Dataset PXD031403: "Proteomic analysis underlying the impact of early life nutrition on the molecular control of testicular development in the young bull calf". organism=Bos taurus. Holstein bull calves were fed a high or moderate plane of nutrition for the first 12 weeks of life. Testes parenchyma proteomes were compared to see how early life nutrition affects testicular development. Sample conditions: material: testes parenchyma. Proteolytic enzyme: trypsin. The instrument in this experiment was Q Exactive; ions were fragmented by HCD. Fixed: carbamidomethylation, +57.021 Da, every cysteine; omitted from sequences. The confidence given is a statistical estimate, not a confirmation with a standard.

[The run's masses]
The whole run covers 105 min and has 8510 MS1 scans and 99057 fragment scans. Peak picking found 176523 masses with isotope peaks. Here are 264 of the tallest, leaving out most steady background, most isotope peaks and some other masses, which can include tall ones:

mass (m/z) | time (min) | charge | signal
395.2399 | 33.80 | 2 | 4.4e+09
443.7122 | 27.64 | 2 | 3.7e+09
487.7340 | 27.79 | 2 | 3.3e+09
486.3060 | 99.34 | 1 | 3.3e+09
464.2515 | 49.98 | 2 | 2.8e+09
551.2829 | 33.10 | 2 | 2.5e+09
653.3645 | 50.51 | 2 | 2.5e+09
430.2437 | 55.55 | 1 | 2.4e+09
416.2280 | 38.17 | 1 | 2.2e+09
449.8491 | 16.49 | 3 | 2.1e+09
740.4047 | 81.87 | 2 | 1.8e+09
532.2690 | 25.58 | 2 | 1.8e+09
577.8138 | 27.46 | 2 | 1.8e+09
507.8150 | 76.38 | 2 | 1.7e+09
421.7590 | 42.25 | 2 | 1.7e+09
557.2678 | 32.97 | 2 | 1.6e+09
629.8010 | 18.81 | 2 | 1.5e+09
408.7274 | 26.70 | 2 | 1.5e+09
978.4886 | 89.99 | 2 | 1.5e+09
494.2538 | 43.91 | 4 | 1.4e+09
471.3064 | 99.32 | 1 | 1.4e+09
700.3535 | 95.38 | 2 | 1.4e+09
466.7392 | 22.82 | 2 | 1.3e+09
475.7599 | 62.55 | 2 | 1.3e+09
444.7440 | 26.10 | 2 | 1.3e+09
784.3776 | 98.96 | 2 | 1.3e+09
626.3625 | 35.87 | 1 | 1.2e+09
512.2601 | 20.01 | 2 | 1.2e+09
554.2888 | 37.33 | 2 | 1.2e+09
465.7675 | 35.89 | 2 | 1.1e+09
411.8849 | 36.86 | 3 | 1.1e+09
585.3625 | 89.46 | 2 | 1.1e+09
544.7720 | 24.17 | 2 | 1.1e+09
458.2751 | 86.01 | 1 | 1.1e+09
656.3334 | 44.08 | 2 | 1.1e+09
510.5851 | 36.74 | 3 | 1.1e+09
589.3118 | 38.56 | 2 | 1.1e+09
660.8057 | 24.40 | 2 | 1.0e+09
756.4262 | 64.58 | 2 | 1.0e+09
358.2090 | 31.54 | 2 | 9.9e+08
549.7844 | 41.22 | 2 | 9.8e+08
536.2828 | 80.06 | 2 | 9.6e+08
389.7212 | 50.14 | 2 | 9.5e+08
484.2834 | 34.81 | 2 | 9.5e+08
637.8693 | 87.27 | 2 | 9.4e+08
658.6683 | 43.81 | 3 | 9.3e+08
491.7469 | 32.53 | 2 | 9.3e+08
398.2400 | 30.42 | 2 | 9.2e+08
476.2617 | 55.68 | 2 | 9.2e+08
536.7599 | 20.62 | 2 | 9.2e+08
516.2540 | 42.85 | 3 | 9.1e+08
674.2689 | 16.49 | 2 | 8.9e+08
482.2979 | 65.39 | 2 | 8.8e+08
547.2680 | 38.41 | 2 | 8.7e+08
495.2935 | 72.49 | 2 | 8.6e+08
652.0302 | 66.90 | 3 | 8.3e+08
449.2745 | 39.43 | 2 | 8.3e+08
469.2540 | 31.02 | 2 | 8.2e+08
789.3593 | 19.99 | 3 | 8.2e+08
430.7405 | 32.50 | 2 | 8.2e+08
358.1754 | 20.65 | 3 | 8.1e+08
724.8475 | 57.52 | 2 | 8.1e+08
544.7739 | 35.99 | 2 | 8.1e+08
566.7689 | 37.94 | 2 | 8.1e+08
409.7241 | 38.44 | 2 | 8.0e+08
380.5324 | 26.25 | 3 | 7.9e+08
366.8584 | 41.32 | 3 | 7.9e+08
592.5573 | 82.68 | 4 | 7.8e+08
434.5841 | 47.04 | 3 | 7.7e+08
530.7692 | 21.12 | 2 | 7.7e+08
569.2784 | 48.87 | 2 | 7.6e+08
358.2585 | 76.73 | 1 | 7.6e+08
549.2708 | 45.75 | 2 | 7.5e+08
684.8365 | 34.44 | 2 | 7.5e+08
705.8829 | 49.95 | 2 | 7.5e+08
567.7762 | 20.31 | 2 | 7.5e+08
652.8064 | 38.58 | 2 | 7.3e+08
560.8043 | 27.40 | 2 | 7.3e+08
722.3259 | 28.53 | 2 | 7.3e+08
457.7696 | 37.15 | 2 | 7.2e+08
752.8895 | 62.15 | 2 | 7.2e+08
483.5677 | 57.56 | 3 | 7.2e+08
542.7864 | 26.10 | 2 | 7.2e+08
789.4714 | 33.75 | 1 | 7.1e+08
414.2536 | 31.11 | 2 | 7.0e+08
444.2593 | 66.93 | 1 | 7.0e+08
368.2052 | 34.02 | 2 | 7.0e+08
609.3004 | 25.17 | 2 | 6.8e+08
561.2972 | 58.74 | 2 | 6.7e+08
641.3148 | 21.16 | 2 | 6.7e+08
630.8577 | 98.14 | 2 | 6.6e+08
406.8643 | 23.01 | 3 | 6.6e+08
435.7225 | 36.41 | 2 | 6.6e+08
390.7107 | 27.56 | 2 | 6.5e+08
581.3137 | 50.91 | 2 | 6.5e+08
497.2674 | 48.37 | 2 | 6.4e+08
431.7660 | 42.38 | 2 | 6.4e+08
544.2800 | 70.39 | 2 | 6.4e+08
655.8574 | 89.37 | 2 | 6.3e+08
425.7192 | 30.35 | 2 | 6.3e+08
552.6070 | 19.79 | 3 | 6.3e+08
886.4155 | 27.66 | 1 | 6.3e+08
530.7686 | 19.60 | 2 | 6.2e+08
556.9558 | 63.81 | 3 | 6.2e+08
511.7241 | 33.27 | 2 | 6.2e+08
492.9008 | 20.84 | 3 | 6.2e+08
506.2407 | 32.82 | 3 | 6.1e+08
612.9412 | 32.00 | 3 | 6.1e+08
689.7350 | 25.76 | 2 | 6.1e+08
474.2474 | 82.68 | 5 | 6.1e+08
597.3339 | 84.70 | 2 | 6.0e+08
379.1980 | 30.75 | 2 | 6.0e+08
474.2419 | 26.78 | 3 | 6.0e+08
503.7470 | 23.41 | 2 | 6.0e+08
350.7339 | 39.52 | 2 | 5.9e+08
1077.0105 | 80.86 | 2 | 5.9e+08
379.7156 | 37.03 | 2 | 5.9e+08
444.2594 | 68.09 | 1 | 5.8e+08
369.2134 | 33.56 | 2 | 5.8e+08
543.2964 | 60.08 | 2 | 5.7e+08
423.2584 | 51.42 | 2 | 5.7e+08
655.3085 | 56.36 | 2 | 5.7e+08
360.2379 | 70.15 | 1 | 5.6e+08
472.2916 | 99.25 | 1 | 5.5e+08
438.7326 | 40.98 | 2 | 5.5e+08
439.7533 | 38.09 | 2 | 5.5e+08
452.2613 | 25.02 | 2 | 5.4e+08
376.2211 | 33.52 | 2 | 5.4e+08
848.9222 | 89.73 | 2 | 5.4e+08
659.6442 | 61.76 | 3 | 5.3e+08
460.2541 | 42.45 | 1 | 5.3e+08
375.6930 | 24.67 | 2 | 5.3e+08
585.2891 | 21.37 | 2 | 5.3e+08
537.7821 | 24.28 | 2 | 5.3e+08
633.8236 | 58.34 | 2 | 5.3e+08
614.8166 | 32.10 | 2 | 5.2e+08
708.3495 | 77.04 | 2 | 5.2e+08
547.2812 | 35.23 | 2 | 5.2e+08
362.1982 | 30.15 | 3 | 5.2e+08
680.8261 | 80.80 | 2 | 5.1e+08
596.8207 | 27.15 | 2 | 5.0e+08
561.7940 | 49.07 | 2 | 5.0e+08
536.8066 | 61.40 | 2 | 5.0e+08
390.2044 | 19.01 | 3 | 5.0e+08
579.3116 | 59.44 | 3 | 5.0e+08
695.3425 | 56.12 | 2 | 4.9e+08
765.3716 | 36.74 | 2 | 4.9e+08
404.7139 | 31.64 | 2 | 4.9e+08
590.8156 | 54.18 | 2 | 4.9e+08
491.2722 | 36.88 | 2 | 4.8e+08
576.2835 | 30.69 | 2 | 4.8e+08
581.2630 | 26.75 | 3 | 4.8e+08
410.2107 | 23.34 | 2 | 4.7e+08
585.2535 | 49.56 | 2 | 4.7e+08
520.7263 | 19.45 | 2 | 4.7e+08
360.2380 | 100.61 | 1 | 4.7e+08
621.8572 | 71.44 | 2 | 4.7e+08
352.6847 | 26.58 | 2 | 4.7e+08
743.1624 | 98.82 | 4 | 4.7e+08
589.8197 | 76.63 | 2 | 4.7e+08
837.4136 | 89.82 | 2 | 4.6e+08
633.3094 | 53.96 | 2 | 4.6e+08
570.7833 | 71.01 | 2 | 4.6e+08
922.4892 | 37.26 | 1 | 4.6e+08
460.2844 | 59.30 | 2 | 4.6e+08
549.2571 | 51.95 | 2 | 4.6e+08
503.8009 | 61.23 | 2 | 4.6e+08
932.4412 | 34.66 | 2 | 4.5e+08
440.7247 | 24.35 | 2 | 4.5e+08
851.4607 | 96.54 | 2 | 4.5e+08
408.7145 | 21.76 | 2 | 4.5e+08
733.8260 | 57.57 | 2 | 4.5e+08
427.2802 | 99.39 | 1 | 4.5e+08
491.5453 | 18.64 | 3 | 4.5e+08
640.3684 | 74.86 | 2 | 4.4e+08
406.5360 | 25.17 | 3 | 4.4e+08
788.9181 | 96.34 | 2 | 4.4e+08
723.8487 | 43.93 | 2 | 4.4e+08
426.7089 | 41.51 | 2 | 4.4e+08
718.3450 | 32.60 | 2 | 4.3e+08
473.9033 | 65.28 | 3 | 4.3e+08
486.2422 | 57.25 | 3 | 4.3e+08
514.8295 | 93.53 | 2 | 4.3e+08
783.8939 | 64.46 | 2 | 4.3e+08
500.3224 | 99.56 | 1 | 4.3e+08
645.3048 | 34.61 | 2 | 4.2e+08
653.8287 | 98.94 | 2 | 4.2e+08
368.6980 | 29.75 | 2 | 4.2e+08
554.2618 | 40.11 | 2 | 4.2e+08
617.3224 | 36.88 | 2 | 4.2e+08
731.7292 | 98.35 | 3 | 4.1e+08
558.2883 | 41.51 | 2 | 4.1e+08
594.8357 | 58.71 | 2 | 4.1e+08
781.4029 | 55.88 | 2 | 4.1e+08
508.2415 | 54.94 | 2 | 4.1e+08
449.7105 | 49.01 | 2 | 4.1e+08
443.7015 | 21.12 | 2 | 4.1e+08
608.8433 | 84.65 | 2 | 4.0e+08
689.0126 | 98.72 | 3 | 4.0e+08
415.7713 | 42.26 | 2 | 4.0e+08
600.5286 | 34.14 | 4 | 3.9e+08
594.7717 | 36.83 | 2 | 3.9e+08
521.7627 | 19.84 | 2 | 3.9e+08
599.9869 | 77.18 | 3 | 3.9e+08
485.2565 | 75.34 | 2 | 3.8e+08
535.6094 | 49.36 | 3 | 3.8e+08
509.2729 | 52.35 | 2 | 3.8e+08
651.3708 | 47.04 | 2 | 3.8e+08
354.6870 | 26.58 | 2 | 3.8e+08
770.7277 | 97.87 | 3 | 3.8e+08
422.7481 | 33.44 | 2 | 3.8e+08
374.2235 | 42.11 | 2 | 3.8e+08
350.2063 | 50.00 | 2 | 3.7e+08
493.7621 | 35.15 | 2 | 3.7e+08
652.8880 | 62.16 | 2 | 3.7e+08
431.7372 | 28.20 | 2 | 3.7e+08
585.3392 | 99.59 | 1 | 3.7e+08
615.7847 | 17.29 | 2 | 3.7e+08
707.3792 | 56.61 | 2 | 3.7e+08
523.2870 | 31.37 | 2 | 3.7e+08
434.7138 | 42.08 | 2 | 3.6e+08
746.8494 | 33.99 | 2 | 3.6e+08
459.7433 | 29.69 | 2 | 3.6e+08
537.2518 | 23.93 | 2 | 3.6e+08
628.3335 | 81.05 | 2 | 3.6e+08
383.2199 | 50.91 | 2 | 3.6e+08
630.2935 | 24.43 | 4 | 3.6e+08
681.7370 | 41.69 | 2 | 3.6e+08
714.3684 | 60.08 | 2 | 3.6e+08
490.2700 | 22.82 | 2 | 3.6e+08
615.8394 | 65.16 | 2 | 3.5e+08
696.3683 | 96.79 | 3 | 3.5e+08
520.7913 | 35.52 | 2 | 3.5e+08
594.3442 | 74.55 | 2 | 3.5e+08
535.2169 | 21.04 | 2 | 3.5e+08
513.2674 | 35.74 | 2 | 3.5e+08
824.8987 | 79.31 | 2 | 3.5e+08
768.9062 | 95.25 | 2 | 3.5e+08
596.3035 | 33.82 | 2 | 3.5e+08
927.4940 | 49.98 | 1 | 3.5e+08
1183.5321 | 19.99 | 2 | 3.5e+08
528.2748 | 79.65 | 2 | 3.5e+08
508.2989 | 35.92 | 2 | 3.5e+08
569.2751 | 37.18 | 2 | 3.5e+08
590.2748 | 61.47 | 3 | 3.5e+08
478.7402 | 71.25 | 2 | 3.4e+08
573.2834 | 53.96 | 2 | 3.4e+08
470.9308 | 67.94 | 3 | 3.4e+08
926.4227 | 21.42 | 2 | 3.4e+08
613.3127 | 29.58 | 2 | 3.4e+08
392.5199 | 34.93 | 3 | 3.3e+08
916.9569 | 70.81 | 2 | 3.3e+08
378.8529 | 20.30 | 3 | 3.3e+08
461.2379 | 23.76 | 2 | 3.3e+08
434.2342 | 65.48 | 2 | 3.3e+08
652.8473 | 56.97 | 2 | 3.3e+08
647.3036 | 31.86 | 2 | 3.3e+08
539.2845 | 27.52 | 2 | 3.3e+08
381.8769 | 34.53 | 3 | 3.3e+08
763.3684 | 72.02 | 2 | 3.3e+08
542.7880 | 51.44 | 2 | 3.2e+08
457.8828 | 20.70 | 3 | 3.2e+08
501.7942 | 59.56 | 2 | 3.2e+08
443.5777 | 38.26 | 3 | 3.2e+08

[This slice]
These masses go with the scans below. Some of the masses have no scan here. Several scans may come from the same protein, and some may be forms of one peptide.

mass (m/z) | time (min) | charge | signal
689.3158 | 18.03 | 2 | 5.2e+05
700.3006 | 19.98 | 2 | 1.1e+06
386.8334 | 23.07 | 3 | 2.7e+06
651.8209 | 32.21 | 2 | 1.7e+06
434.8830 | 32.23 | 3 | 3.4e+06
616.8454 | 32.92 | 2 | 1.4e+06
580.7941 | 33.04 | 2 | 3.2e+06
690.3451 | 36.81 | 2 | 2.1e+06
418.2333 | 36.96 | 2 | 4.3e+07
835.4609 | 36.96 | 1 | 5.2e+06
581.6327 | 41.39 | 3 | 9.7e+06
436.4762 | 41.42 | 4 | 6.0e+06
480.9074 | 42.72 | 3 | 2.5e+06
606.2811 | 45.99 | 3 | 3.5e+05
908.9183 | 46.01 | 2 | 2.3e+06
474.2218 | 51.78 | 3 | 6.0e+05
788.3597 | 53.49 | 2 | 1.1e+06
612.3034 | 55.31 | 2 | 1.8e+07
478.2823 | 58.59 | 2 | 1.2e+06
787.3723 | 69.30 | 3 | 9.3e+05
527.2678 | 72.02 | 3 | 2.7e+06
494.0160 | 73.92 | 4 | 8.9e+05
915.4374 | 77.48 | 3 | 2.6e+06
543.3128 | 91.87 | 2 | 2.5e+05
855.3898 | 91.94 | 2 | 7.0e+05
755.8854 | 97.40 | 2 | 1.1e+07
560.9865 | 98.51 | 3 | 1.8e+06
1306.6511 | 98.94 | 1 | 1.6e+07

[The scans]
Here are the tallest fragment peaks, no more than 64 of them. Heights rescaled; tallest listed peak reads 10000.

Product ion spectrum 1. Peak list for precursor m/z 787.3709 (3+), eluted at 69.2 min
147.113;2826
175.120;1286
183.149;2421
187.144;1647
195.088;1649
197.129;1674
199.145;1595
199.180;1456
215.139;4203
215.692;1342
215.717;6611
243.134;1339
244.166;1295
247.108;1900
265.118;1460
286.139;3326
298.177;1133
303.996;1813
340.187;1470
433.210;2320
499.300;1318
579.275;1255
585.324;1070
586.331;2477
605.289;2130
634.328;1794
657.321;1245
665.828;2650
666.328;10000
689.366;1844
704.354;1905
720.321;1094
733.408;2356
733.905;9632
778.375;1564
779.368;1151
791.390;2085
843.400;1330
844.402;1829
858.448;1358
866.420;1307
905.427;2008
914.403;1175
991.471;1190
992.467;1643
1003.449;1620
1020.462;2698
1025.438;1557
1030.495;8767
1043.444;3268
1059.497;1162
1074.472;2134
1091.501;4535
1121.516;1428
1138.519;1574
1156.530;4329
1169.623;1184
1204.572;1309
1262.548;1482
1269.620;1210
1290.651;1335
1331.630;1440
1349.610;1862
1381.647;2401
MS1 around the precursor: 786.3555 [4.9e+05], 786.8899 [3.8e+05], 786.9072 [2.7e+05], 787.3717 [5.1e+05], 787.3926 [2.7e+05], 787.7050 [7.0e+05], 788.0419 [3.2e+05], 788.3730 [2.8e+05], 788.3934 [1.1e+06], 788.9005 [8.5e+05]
Hits:
- ELTDGHFENILADNSVNDQTK | near certain, 98%
Protein: Serpin B5 (SERPINB5, A0A3Q1NF64)
Ion assignments: y1+ = 147.113 | y5+ = 605.289 | y6+ = 704.354 | y7+ = 791.390 | y8+ = 905.427 | y9+ = 1020.462 | y10+ = 1091.501 | y11+ = 1204.572 | y19++ = 1059.497 | b2+ = 243.134 | b9+ = 1043.444 | b10+ = 1156.530 | b11+ = 1269.620 | y10-NH3+ = 1074.472 | b9-H2O+ = 1025.438 | b10-H2O+ = 1138.519 | a2+ = 215.139

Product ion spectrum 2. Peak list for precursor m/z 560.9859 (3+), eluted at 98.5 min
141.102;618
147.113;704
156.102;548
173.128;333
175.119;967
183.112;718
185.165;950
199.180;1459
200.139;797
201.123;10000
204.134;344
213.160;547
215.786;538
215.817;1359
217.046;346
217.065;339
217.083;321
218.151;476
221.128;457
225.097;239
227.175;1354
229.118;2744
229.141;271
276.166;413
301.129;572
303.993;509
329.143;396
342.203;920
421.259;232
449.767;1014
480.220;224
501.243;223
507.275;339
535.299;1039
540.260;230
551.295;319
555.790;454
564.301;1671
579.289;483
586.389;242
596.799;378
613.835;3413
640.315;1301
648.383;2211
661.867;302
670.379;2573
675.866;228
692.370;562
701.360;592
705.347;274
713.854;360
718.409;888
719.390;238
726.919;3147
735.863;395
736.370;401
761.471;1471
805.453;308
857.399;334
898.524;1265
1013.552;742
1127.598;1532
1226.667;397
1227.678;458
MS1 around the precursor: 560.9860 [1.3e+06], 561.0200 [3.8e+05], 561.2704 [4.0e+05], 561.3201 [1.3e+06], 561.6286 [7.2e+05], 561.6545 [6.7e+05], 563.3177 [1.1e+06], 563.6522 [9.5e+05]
Hits:
- DILLVNDHLLNFVR | near certain, 99%
Protein: PDS5 cohesin associated factor B (PDS5B, F1N7G8)
Ion assignments: y1+ = 175.119 | y3+ = 421.259 | y4+ = 535.299 | y5+ = 648.383 | y6+ = 761.471 | y7+ = 898.524 | y7++ = 449.767 | y8+ = 1013.552 | y8++ = 507.275 | y9+ = 1127.598 | y9++ = 564.301 | y10+ = 1226.667 | y10++ = 613.835 | y11++ = 670.379 | y12++ = 726.919 | b2+ = 229.118 | b3+ = 342.203 | y9-NH3++ = 555.790 | y11-NH3++ = 661.867 | y12-NH3++ = 718.409 | a2+ = 201.123 | internal-LV-CO = 185.165 | internal-IL-CO = 199.180 | internal-LV = 213.160 | internal-IL = 227.175 | internal-VND = 329.143 | internal-NDHL = 480.220 | y10+ M+1 = 1227.678

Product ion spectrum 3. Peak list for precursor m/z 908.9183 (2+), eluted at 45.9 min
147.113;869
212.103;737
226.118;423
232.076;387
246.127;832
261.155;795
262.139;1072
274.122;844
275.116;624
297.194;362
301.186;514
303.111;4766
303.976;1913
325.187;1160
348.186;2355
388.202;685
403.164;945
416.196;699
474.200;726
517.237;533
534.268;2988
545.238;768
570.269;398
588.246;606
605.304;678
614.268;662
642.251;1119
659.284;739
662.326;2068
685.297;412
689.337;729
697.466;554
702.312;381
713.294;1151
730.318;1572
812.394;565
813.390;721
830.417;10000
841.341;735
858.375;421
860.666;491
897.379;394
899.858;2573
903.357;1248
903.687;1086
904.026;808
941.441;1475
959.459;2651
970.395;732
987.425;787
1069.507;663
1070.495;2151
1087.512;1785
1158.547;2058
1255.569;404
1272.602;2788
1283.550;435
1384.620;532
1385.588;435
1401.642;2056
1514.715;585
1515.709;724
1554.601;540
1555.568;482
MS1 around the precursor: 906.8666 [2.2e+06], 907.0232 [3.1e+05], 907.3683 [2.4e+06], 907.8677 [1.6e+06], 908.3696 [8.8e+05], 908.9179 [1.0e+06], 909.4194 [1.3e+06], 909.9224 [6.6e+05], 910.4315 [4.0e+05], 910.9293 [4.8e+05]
Hits:
- AACLENAQEPAGAWSNK | near certain, 99%
Protein: Vigilin (HDLBP, A0A3Q1NND0)
Ion assignments: y1+ = 147.113 | y2+ = 261.155 | y3+ = 348.186 | y4+ = 534.268 | y5+ = 605.304 | y6+ = 662.326 | y8+ = 830.417 | y9+ = 959.459 | y10+ = 1087.512 | y11+ = 1158.547 | y12+ = 1272.602 | y13+ = 1401.642 | y14+ = 1514.715 | b3+ = 303.111 | b4+ = 416.196 | b5+ = 545.238 | b6+ = 659.284 | b7+ = 730.318 | b8+ = 858.375 | b9+ = 987.425 | b13+ = 1283.550 | y4-NH3+ = 517.237 | y8-H2O+ = 812.394 | y8-NH3+ = 813.390 | y9-H2O+ = 941.441 | y10-H2O+ = 1069.507 | y10-NH3+ = 1070.495 | y12-NH3+ = 1255.569 | y13-NH3+ = 1384.620 | b6-NH3+ = 642.251 | b7-NH3+ = 713.294 | b8-NH3+ = 841.341 | b9-NH3+ = 970.395 | a3+ = 275.116 | a4+ = 388.202 | internal-PAG = 226.118 | internal-AC = 232.076 | internal-CL-CO = 246.127 | internal-CL = 274.122 | internal-CLE = 403.164 | internal-ACLE = 474.200 | internal-PAGAWS = 570.269 | y14+ M+1 = 1515.709

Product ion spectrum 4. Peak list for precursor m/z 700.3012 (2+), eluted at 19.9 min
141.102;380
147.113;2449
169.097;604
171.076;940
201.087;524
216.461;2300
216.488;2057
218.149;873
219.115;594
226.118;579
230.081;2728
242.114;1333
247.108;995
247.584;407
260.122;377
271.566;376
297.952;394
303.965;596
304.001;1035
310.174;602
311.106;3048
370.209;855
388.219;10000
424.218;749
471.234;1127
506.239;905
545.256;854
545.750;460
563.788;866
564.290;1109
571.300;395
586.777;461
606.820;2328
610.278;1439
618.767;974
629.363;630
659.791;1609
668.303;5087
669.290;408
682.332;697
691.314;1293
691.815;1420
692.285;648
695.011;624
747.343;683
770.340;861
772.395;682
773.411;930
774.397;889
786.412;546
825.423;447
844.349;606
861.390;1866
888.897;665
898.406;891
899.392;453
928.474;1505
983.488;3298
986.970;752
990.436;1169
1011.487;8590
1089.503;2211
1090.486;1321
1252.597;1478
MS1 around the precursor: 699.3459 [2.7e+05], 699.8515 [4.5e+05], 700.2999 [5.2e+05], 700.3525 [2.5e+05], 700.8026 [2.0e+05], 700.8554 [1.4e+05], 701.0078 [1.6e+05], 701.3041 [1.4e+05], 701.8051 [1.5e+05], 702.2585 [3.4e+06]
Hits:
- YM[Oxidation]VENHGENYK | near certain, 99%
Protein: Nucleolar protein 16 (NOP16, Q5E996)
Ion assignments: y1+ = 147.113 | y2+ = 310.174 | y3+ = 424.218 | y5+ = 610.278 | y6+ = 747.343 | y7+ = 861.390 | y8+ = 990.436 | y9+ = 1089.503 | y9++ = 545.256 | y10++ = 618.767 | b2+ = 311.106 | y7-NH3+ = 844.349 | b2-CH4SO+ = 247.108 | precursor-CH4SO++ = 668.303

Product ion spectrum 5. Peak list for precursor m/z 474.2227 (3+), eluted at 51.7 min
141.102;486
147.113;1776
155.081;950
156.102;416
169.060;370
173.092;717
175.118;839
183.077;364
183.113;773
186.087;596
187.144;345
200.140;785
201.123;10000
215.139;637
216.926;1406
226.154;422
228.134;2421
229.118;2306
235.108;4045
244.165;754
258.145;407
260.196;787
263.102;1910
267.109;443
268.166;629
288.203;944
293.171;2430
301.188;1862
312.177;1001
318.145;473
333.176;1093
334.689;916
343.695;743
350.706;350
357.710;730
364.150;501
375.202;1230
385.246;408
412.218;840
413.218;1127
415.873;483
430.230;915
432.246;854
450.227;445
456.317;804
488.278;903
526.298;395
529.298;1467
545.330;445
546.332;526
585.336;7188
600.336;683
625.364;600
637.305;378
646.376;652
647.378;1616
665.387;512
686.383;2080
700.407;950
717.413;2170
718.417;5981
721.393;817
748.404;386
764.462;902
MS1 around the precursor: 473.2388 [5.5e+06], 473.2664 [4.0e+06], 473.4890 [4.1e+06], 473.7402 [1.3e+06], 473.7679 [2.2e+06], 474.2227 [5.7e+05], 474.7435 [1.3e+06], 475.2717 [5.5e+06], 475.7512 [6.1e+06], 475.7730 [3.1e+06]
Hits:
- M[Oxidation]DYVEINIDHR | toss-up, 50%
- GFADTHSCGDLLK | long shot, 5%
Protein: Vigilin (HDLBP, A0A3Q1NND0), if the peptide is right
Ion assignments (top candidate): y1+ = 175.118 | y2+ = 312.177 | y10++ = 637.305 | y6-H2O++ = 375.202
Probable second peptide in the scan: DIATIVADK, 2+, precursor 473.27. Ions: y1+ = 147.113 | b2+ = 229.118 | y3+ = 333.176 | y4+ = 432.246 | y5+ = 545.330 | y6+ = 646.376 | y7+ = 717.413

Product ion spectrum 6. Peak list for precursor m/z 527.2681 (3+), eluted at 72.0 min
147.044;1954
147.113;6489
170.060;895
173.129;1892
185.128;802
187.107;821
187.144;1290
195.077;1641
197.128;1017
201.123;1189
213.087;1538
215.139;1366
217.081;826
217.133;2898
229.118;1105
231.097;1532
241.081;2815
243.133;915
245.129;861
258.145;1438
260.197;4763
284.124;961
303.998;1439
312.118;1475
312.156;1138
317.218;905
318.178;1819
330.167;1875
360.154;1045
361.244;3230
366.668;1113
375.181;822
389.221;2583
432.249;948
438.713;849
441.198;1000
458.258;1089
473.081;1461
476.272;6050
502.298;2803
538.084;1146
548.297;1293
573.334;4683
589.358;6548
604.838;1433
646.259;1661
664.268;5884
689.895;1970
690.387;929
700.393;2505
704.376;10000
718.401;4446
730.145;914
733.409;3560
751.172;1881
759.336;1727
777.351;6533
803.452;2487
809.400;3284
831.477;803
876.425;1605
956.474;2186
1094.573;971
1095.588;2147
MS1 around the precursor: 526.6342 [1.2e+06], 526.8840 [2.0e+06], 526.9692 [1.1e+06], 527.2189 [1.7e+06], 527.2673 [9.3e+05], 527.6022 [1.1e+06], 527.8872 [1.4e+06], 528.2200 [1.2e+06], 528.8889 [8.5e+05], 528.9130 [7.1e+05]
Hits:
- EHGPENIVMAIAGNK | near certain, 99%
Protein: RAB31, member RAS oncogene family (RAB31, A0AAA9SC02)
Ion assignments: y1+ = 147.113 | y3+ = 318.178 | y5+ = 502.298 | y6+ = 573.334 | y7+ = 704.376 | y8+ = 803.452 | b6+ = 664.268 | b7+ = 777.351 | b8+ = 876.425 | b8++ = 438.713 | b6-H2O+ = 646.259 | b7-H2O+ = 759.336 | internal-GPE = 284.124

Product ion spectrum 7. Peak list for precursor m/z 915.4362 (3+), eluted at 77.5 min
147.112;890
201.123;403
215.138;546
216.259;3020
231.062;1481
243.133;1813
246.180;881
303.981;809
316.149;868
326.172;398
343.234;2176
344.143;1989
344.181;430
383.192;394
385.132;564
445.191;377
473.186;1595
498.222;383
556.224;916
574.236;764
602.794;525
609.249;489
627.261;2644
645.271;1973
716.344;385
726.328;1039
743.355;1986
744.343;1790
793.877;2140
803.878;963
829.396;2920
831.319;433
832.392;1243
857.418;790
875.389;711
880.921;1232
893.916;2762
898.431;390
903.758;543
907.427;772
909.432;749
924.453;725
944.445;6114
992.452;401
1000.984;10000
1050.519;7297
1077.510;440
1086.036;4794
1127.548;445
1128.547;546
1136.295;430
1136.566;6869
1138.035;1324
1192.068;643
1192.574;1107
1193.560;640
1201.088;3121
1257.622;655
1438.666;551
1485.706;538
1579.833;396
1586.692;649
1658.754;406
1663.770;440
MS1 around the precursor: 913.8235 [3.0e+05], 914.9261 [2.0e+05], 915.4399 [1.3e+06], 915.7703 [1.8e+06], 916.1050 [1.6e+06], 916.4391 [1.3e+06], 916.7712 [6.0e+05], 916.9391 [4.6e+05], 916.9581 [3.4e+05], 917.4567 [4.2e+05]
Hits:
- DDLETAVITEATPIREDENCEPVK | near certain, 99%
Protein: Protein FAM114A2 (FAM114A1, Q2T9N1)
Ion assignments: y1+ = 147.112 | y2+ = 246.180 | y3+ = 343.234 | y7+ = 875.389 | y12+ = 1485.706 | y12++ = 743.355 | y13++ = 793.877 | y14++ = 829.396 | y15++ = 893.916 | y16++ = 944.445 | y17++ = 1000.984 | y18++ = 1050.519 | y19++ = 1086.036 | y20++ = 1136.566 | y21++ = 1201.088 | y22++ = 1257.622 | b2+ = 231.062 | b3+ = 344.143 | b4+ = 473.186 | b5+ = 574.236 | b6+ = 645.271 | b7+ = 744.343 | b8+ = 857.418 | y19-NH3++ = 1077.510 | y20-H2O++ = 1127.548 | y21-H2O++ = 1192.068 | y21-NH3++ = 1192.574 | b5-H2O+ = 556.224 | b6-H2O+ = 627.261 | b7-H2O+ = 726.328 | a3+ = 316.149 | a4+ = 445.191 | a7+ = 716.344 | precursor-H2O+++ = 909.432 | internal-IT = 215.138 | internal-LE = 243.133 | internal-EPV = 326.172 | internal-LET = 344.181

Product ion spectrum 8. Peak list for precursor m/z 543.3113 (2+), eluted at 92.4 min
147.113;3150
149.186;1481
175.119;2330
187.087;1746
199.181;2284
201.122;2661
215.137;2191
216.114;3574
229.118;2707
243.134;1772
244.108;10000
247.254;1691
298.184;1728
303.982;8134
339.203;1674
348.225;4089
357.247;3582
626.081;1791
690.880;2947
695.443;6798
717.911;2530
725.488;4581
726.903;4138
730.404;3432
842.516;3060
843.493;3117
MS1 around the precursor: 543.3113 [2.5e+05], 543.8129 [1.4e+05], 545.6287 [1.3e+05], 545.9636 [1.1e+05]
Hits:
- GWFPIQPLK | very likely, 95%
Protein: Galactosidase beta 1 like (GLB1L, E1BCP9)
Ion assignments: y1+ = 147.113 | y3+ = 357.247 | y6+ = 695.443 | y6++ = 348.225 | y7+ = 842.516 | b2+ = 244.108 | a2+ = 216.114 | internal-PIQ = 339.203

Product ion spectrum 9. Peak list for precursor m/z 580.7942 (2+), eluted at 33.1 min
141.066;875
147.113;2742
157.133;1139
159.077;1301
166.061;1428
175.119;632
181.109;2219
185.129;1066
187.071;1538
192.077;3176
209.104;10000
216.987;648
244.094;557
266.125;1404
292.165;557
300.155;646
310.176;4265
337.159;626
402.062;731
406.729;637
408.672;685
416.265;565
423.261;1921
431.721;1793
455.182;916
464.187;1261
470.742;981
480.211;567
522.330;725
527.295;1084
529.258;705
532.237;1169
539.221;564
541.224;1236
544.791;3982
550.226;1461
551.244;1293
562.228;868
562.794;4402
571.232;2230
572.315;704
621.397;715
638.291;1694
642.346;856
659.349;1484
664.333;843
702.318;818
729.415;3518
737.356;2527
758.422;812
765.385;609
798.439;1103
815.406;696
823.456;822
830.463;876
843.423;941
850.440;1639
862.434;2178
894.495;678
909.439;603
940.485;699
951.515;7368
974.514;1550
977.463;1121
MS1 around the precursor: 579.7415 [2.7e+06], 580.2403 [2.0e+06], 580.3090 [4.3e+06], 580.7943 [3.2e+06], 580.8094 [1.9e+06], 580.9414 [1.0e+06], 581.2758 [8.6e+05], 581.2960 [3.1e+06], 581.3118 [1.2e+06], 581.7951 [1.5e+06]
Hits:
- GEGSTPSLAVDK | very likely, 90%
Protein: ITPR interacting domain containing 2 (ITPRID2, A0A3Q1LNI4)
Ion assignments: y1+ = 147.113 | y7+ = 729.415 | y8+ = 830.463 | y10+ = 974.514 | b2+ = 187.071 | b3+ = 244.094 | y8-H2O++ = 406.729 | a2+ = 159.077
Probable second peptide in the scan: AHGASDVVLYK, 2+, precursor 580.31. Ions: b2+ = 209.104 | b3+ = 266.125 | y2+ = 310.176 | b4+ = 337.159 | y3+ = 423.261 | y4+ = 522.330 | b6+ = 539.221 | y5+ = 621.397 | b7+ = 638.291 | b8+ = 737.356 | y7+ = 823.456 | b9+ = 850.440 | y8+ = 894.495 | y9+ = 951.515

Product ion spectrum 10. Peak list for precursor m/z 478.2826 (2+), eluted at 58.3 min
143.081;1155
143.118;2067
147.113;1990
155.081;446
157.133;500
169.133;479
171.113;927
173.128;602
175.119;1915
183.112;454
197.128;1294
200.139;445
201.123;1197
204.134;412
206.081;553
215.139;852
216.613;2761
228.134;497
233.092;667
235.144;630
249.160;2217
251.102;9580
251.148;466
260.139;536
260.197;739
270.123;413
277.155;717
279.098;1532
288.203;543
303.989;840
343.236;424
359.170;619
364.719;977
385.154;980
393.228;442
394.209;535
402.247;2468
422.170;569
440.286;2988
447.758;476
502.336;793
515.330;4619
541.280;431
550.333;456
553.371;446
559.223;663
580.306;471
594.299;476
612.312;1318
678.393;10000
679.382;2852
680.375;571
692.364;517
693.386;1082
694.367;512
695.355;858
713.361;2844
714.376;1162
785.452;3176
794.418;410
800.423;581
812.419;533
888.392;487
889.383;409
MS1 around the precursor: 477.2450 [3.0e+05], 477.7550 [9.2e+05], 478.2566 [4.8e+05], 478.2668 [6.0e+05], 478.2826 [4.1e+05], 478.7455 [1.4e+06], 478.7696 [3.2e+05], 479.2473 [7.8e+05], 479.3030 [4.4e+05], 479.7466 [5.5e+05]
Hits:
- AVGPETLLR | very likely, 90%
Protein: ATPase WRNIP1 (WRNIP1, A6QR70)
Ion assignments: y1+ = 175.119 | y2+ = 288.203 | y4+ = 502.336 | y6++ = 364.719 | y7+ = 785.452 | y7++ = 393.228 | b2+ = 171.113 | b3+ = 228.134 | a2+ = 143.118 | a3+ = 200.139

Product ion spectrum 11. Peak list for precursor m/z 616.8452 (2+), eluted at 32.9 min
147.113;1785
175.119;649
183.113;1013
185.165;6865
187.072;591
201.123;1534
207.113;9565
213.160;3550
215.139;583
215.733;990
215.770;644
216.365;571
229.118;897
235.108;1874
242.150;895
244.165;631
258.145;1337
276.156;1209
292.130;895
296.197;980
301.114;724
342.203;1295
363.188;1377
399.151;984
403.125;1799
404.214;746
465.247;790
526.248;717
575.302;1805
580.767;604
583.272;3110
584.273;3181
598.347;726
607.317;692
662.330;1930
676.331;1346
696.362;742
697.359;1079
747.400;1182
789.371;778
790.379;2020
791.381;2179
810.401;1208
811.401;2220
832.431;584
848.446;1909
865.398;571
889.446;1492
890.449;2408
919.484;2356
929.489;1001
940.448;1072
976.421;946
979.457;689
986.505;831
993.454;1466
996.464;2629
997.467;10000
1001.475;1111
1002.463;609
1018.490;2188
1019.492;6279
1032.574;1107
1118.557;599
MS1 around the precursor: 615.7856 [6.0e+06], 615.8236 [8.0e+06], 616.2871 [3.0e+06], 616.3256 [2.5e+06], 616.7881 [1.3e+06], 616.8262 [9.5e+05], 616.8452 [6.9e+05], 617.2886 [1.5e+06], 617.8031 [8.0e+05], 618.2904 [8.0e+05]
Hits:
- VTIATGQVAGTSK | very likely, 90%
Protein: EMAP like 1 (EML1, A0AAA9U1F9)
Ion assignments: y1+ = 147.113 | y8+ = 747.400 | y9+ = 848.446 | y10+ = 919.484 | y11+ = 1032.574 | b2+ = 201.123 | b2-H2O+ = 183.113 | b3-H2O+ = 296.197

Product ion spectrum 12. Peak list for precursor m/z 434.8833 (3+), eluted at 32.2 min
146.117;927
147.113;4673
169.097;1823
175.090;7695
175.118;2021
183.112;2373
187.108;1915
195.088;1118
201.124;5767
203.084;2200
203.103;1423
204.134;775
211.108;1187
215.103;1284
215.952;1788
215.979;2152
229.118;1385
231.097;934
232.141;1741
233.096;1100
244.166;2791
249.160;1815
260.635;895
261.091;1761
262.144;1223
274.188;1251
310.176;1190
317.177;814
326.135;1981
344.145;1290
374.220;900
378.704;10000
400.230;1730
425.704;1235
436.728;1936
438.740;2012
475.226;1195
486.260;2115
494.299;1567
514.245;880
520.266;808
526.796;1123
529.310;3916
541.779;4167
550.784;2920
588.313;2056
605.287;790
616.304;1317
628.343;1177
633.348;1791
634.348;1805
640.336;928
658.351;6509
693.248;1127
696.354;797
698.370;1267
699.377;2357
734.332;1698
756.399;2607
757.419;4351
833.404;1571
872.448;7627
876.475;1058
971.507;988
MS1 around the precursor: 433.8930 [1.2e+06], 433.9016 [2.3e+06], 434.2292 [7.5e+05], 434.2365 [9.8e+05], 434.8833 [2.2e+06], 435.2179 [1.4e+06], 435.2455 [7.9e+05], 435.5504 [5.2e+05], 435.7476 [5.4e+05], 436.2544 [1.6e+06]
Hits:
- AMEVDVEERPK | near certain, 99%
Protein: Nucleolar protein 16 (NOP16, Q5E996)
Ion assignments: y1+ = 147.113 | y2+ = 244.166 | y4+ = 529.310 | y5+ = 658.351 | y6+ = 757.419 | y7+ = 872.448 | y7++ = 436.728 | y8+ = 971.507 | y8++ = 486.260 | y9++ = 550.784 | y10++ = 616.304 | b2+ = 203.084 | y5-H2O+ = 640.336 | y9-H2O++ = 541.779 | a2+ = 175.090 | internal-EVD-H2O = 326.135 | internal-EVD = 344.145

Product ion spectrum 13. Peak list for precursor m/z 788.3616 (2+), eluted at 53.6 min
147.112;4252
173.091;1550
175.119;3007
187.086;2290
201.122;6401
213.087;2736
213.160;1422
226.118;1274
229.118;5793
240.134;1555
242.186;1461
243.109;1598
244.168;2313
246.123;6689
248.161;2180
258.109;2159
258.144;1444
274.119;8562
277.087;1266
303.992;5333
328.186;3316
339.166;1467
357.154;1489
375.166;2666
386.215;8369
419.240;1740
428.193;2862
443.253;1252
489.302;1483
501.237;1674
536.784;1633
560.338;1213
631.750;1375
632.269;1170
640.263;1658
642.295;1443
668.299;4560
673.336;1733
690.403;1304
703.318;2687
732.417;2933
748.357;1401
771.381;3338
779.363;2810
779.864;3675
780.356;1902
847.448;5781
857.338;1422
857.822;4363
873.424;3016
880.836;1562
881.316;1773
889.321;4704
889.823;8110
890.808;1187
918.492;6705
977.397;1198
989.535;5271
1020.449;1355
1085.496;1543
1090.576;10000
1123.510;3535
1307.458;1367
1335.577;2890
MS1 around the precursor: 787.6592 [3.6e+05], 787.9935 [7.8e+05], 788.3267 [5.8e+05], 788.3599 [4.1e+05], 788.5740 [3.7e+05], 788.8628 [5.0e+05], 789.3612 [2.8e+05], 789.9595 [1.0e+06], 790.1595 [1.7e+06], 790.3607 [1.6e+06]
Hits:
- QNLAEM[Oxidation]GLAMDPNR | very likely, 90%
Protein: Nucleolar protein 16 (NOP16, Q5E996)
Ion assignments: y1+ = 175.119 | y3+ = 386.215 | y4+ = 501.237 | y9+ = 1020.449 | b2+ = 243.109 | b6+ = 703.318 | b8+ = 873.424 | b3-NH3+ = 339.166 | precursor-H2O++ = 779.363 | precursor-NH3++ = 779.864

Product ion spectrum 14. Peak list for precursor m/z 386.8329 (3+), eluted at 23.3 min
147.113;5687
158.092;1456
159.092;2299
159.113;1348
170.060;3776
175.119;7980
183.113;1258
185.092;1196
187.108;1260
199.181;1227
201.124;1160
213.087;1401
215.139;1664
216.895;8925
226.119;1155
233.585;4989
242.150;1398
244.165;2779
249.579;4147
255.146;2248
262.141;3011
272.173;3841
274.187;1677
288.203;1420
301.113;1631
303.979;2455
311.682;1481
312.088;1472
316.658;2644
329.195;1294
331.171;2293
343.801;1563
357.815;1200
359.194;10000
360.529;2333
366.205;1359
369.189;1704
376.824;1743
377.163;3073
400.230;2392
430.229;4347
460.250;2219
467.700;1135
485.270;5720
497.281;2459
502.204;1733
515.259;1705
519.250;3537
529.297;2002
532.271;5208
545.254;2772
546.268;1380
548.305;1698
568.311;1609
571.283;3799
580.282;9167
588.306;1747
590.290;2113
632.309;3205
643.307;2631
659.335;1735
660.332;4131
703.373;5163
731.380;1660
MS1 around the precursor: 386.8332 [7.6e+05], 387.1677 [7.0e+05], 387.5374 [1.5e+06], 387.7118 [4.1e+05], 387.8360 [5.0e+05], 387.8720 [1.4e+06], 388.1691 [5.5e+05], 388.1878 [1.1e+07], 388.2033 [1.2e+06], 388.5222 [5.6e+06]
Hits: no peptide assigned

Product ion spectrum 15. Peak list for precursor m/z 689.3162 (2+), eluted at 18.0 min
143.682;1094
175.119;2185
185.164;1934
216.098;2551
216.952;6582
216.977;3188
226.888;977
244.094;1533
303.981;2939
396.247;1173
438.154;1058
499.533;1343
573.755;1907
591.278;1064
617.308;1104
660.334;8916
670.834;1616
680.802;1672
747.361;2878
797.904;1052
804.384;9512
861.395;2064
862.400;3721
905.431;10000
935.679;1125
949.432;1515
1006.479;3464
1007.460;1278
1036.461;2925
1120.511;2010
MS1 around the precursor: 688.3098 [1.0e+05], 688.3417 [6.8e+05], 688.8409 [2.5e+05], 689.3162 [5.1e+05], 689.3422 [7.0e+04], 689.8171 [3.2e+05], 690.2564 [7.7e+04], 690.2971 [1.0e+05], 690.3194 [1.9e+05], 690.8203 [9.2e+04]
Hits:
- GAENTTGSPSSVDR | near certain, 99%
Protein: ITPR interacting domain containing 2 (ITPRID2, A0A3Q1LNI4)
Ion assignments: y1+ = 175.119 | y6+ = 660.334 | y7+ = 747.361 | y8+ = 804.384 | y9+ = 905.431 | y10+ = 1006.479 | y11+ = 1120.511 | precursor-NH3++ = 680.802 | internal-NT = 216.098 | internal-EN = 244.094

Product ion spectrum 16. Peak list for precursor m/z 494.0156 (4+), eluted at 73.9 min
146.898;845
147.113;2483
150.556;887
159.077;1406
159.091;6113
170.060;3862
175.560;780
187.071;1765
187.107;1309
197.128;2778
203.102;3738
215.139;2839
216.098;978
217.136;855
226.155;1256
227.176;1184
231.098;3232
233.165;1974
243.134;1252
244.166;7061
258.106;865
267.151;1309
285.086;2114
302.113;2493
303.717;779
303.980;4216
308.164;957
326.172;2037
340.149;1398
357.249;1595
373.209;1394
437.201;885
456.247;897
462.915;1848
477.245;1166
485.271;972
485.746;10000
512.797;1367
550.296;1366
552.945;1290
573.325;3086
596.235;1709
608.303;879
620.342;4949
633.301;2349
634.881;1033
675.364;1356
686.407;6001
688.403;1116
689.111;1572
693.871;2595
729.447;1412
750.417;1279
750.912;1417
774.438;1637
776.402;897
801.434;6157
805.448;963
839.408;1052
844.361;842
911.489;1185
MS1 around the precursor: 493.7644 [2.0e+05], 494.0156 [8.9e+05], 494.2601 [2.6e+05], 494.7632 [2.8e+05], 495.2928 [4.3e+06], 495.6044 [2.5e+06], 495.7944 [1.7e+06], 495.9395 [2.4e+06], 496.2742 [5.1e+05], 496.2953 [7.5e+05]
Hits:
- EITELFSQLHVSSKPEK via the M+1 peak | near certain, 98%
Protein: Protein FAM114A2 (FAM114A1, Q2T9N1)
Ion assignments: y1+ = 147.113 | y3+ = 373.209 | y3++ = 187.107 | y6+ = 675.364 | y7+ = 774.438 | y8+ = 911.489 | y8++ = 456.247 | y9++ = 512.797 | y11++ = 620.342 | y12++ = 693.871 | y12+++ = 462.915 | y13++ = 750.417 | b2+ = 243.134 | b3-H2O+ = 326.172 | a2+ = 215.139 | y13++ M+1 = 750.912

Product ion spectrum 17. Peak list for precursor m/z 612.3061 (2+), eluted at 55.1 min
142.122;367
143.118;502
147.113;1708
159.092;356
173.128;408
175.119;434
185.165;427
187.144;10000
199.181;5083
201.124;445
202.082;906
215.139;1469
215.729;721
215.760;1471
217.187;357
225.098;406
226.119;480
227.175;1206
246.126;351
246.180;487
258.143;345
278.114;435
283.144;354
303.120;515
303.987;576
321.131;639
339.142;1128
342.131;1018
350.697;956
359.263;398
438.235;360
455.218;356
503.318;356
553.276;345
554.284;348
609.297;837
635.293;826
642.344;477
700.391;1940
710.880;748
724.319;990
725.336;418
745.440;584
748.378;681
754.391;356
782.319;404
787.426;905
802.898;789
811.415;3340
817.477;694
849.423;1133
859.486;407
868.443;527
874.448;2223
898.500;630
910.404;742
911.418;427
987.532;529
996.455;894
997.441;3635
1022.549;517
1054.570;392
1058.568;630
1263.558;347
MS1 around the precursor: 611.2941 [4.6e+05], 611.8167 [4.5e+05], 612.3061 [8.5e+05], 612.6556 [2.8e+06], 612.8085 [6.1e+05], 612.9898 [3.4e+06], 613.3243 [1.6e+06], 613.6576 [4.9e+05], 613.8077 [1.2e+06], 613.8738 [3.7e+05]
Hits:
- LISWDGNYQK | near certain, 99%
Protein: EMAP like 1 (EML1, A0AAA9U1F9)
Ion assignments: y1+ = 147.113 | y3+ = 438.235 | y5+ = 609.297 | y6+ = 724.319 | y7+ = 910.404 | y8+ = 997.441 | b2+ = 227.175 | y2-NH3+ = 258.143 | a2+ = 199.181 | imm. W = 159.092
Probable second peptide in the scan: TINSHPQALSSPEDLVK, 3+, precursor 612.66. Ions: b2+ = 215.139 | y2+ = 246.180 | y3+ = 359.263 | b5+ = 553.276 | y6+ = 700.391 | b8+ = 849.423 | y8+ = 874.448 | y9+ = 987.532 | y10+ = 1058.568

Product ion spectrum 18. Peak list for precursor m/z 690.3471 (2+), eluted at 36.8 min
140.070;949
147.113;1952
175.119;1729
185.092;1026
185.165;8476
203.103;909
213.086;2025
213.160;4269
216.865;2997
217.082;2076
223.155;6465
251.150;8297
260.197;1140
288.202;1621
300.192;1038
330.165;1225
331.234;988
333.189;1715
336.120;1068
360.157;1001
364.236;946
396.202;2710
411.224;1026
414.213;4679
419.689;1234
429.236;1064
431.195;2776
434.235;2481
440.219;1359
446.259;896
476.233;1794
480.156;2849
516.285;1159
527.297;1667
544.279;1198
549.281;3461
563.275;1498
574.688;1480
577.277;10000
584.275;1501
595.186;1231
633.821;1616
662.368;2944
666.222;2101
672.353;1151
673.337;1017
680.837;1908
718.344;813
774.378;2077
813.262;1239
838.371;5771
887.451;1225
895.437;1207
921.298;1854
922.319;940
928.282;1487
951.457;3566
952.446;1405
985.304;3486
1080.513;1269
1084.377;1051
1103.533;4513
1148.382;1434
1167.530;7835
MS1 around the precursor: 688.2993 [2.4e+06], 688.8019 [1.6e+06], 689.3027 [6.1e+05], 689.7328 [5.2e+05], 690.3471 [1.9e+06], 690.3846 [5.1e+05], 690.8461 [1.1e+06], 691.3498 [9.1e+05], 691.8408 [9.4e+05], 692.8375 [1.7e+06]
Hits:
- LVSEIM[Oxidation]QETGTR | near certain, 99%
Protein: Vigilin (HDLBP, A0A3Q1NND0)
Ion assignments: y1+ = 175.119 | y3+ = 333.189 | y4+ = 434.235 | y5+ = 563.275 | y7+ = 838.371 | y7++ = 419.689 | y8+ = 951.457 | y8++ = 476.233 | y9+ = 1080.513 | y10+ = 1167.530 | y10++ = 584.275 | b2+ = 213.160 | b3+ = 300.192 | b4+ = 429.236 | y6-H2O+ = 673.337 | y7-CH4SO+ = 774.378 | y10-CH4SO+ = 1103.533 | b4-H2O+ = 411.224 | a2+ = 185.165 | internal-SEI = 330.165

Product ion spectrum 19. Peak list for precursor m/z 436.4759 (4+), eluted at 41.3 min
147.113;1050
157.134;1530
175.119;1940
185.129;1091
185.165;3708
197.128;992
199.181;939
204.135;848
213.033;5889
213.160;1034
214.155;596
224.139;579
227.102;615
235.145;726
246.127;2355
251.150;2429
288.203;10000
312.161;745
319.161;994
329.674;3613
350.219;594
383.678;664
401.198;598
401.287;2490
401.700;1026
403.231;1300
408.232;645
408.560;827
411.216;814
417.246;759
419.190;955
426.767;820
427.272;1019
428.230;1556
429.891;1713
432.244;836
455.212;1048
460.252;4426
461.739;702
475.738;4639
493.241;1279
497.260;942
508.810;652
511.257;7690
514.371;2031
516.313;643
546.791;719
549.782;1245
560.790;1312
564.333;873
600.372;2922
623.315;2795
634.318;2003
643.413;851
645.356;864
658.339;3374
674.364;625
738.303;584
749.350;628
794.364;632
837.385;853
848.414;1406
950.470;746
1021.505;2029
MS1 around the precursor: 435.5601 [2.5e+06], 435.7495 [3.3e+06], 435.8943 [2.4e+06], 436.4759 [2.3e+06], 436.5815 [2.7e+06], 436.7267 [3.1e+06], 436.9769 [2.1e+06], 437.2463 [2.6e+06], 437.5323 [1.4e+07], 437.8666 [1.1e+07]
Hits:
- ALVHERDEAVYGDLR | near certain, 99%
Protein: Proteasome activator complex subunit 2 (PSME2, Q5E9G3)
Ion assignments: y1+ = 175.119 | y2+ = 288.203 | y3+ = 403.231 | y4+ = 460.252 | y5+ = 623.315 | y5++ = 312.161 | y8++ = 461.739 | b2+ = 185.129 | b7++ = 411.216 | b8+ = 950.470 | b8++ = 475.738 | b9+ = 1021.505 | b9++ = 511.257 | b10++ = 560.790 | a2+ = 157.134 | internal-LVH = 350.219

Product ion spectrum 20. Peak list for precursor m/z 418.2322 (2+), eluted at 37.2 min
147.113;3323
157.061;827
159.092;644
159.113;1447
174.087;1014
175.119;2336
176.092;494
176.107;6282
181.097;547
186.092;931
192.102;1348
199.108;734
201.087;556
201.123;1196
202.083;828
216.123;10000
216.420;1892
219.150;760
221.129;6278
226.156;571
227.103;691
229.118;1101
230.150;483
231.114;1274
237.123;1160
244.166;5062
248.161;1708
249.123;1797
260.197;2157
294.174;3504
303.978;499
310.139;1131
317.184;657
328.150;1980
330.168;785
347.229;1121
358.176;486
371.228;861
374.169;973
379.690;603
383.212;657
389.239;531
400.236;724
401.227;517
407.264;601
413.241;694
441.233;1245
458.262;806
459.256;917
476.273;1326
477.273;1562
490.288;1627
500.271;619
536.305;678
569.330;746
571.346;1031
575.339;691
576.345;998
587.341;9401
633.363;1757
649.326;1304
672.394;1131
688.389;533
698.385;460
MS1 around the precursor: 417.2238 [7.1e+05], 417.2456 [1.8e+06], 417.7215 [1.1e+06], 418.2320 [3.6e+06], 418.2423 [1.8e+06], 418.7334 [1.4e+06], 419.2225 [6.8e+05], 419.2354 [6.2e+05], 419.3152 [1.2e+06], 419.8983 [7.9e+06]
Hits:
- FTPTELK | near certain, 99%
Protein: Bifunctional 3'-phosphoadenosine 5'-phosphosulfate synthase 1 (PAPSS1, A0A3Q1MH62)
Ion assignments: y1+ = 147.113 | y2+ = 260.197 | y3+ = 389.239 | y4+ = 490.288 | y5+ = 587.341 | y5++ = 294.174 | y6+ = 688.389 | b2+ = 249.123 | y3-H2O+ = 371.228 | y5-H2O+ = 569.330 | b2-H2O+ = 231.114 | a2+ = 221.129 | internal-PTE-H2O = 310.139 | internal-PTE = 328.150 | internal-PTEL = 441.233

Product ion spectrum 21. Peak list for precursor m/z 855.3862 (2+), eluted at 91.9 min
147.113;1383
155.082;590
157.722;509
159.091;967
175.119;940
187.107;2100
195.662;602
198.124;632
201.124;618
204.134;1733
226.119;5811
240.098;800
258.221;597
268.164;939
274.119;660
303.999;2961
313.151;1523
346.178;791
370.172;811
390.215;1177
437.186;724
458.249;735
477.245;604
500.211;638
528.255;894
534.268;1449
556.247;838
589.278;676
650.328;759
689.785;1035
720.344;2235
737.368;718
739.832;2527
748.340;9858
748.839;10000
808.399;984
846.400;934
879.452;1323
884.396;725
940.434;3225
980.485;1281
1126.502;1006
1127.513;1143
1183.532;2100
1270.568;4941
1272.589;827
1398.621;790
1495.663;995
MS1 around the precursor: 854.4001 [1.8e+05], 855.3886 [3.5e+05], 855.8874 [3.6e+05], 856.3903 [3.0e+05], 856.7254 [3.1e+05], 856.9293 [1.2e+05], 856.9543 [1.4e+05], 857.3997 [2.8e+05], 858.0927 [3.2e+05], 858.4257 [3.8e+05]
Hits:
- DVPQSGWGYWGSWGK | near certain, 99%
Protein: Protein FAM114A2 (FAM114A1, Q2T9N1)
Ion assignments: y1+ = 147.113 | y2+ = 204.134 | y3+ = 390.215 | y4+ = 477.245 | y5+ = 534.268 | y6+ = 720.344 | y8+ = 940.434 | y9+ = 1126.502 | y10+ = 1183.532 | y11+ = 1270.568 | y12+ = 1398.621 | y13+ = 1495.663 | y13++ = 748.340 | y13-NH3++ = 739.832 | a2+ = 187.107 | internal-PQ-CO = 198.124 | internal-PQ = 226.119 | internal-SW = 274.119 | internal-PQS = 313.151 | internal-PQSG = 370.172 | imm. W = 159.091 | y13++ M+1 = 748.839 | y9+ M+1 = 1127.513

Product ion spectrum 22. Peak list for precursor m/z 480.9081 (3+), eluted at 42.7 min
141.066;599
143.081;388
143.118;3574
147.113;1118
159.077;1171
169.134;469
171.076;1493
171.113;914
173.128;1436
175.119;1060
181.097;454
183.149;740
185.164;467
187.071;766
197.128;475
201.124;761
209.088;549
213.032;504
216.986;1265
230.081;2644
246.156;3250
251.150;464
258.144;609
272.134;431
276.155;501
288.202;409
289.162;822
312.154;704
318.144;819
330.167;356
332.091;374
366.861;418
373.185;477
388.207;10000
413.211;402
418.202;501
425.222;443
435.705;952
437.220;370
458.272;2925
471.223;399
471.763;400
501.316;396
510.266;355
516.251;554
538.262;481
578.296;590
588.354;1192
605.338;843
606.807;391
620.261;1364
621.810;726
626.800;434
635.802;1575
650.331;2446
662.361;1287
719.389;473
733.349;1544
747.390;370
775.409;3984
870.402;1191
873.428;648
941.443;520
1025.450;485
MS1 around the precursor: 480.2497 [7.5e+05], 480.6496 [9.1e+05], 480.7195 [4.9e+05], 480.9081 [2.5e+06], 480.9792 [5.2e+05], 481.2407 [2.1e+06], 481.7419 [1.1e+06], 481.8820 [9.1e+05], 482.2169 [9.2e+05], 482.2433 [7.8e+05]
Hits:
- AVDTLAHLSDGDAR | near certain, 99%
Protein: ATPase WRNIP1 (WRNIP1, A6QR70)
Ion assignments: y1+ = 175.119 | y2+ = 246.156 | y3++ = 181.097 | y4+ = 418.202 | y6+ = 620.261 | y7+ = 733.349 | y8+ = 870.402 | y8++ = 435.705 | y9+ = 941.443 | y9++ = 471.223 | y11++ = 578.296 | y12++ = 635.802 | b2+ = 171.113 | y12-H2O++ = 626.800 | a2+ = 143.118 | a3+ = 258.144 | internal-DTL-H2O = 312.154 | internal-DTL = 330.167

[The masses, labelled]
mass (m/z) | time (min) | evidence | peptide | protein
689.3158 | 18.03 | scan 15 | GAENTTGSPSSVDR | ITPRID2
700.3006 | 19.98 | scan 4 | YM[Oxidation]VENHGENYK | NOP16
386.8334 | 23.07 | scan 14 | unlabelled | -
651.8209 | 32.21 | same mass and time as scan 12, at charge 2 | AMEVDVEERPK | NOP16
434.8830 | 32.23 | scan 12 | AMEVDVEERPK | NOP16
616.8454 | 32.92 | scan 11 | VTIATGQVAGTSK | EML1
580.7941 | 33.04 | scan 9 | GEGSTPSLAVDK | ITPRID2
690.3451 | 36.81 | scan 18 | LVSEIM[Oxidation]QETGTR | HDLBP
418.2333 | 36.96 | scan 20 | FTPTELK | PAPSS1
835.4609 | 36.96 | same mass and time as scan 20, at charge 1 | FTPTELK | PAPSS1
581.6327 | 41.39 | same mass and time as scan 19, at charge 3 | ALVHERDEAVYGDLR | PSME2
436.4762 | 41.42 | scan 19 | ALVHERDEAVYGDLR | PSME2
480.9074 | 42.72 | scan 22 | AVDTLAHLSDGDAR | WRNIP1
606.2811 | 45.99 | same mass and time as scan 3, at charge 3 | AACLENAQEPAGAWSNK | HDLBP
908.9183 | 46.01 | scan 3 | AACLENAQEPAGAWSNK | HDLBP
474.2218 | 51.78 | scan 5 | M[Oxidation]DYVEINIDHR (only a guess) | HDLBP, if the peptide is right
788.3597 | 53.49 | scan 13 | QNLAEM[Oxidation]GLAMDPNR | NOP16
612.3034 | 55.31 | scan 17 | LISWDGNYQK | EML1
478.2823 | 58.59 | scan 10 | AVGPETLLR | WRNIP1
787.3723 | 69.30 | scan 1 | ELTDGHFENILADNSVNDQTK | SERPINB5
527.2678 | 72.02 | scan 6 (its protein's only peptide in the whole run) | EHGPENIVMAIAGNK | RAB31 (rests on one peptide)
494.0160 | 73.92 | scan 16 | EITELFSQLHVSSKPEK via the M+1 peak | FAM114A1
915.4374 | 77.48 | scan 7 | DDLETAVITEATPIREDENCEPVK | FAM114A1
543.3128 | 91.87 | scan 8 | GWFPIQPLK | GLB1L
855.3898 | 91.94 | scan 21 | DVPQSGWGYWGSWGK | FAM114A1
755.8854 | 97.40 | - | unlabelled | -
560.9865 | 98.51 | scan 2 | DILLVNDHLLNFVR | PDS5B
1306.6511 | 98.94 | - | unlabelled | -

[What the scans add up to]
- Scans 3 and 18: 2 peptides of Vigilin (HDLBP, A0A3Q1NND0). These scans cover residues 51-67 and 244-255 of its 1268 residues. Scan 5 may belong here too.
- Scans 4, 12 and 13: 3 peptides of Nucleolar protein 16 (NOP16, Q5E996). These scans cover residues 51-64, 75-85 and 121-131 of its 178 residues.
- Scans 7, 16 and 21: 3 peptides of Protein FAM114A2 (FAM114A1, Q2T9N1). These scans cover residues 5-28, 82-96 and 318-334 of its 500 residues.
- Scans 9 and 15: 2 peptides of ITPR interacting domain containing 2 (ITPRID2, A0A3Q1LNI4). These scans cover residues 312-323 and 676-689 of its 1258 residues.
- Scans 10 and 22: 2 peptides of ATPase WRNIP1 (WRNIP1, A6QR70). These scans cover residues 218-226 and 401-414 of its 638 residues.
- Scans 11 and 17: 2 peptides of EMAP like 1 (EML1, A0AAA9U1F9). These scans cover residues 304-316 and 504-513 of its 835 residues.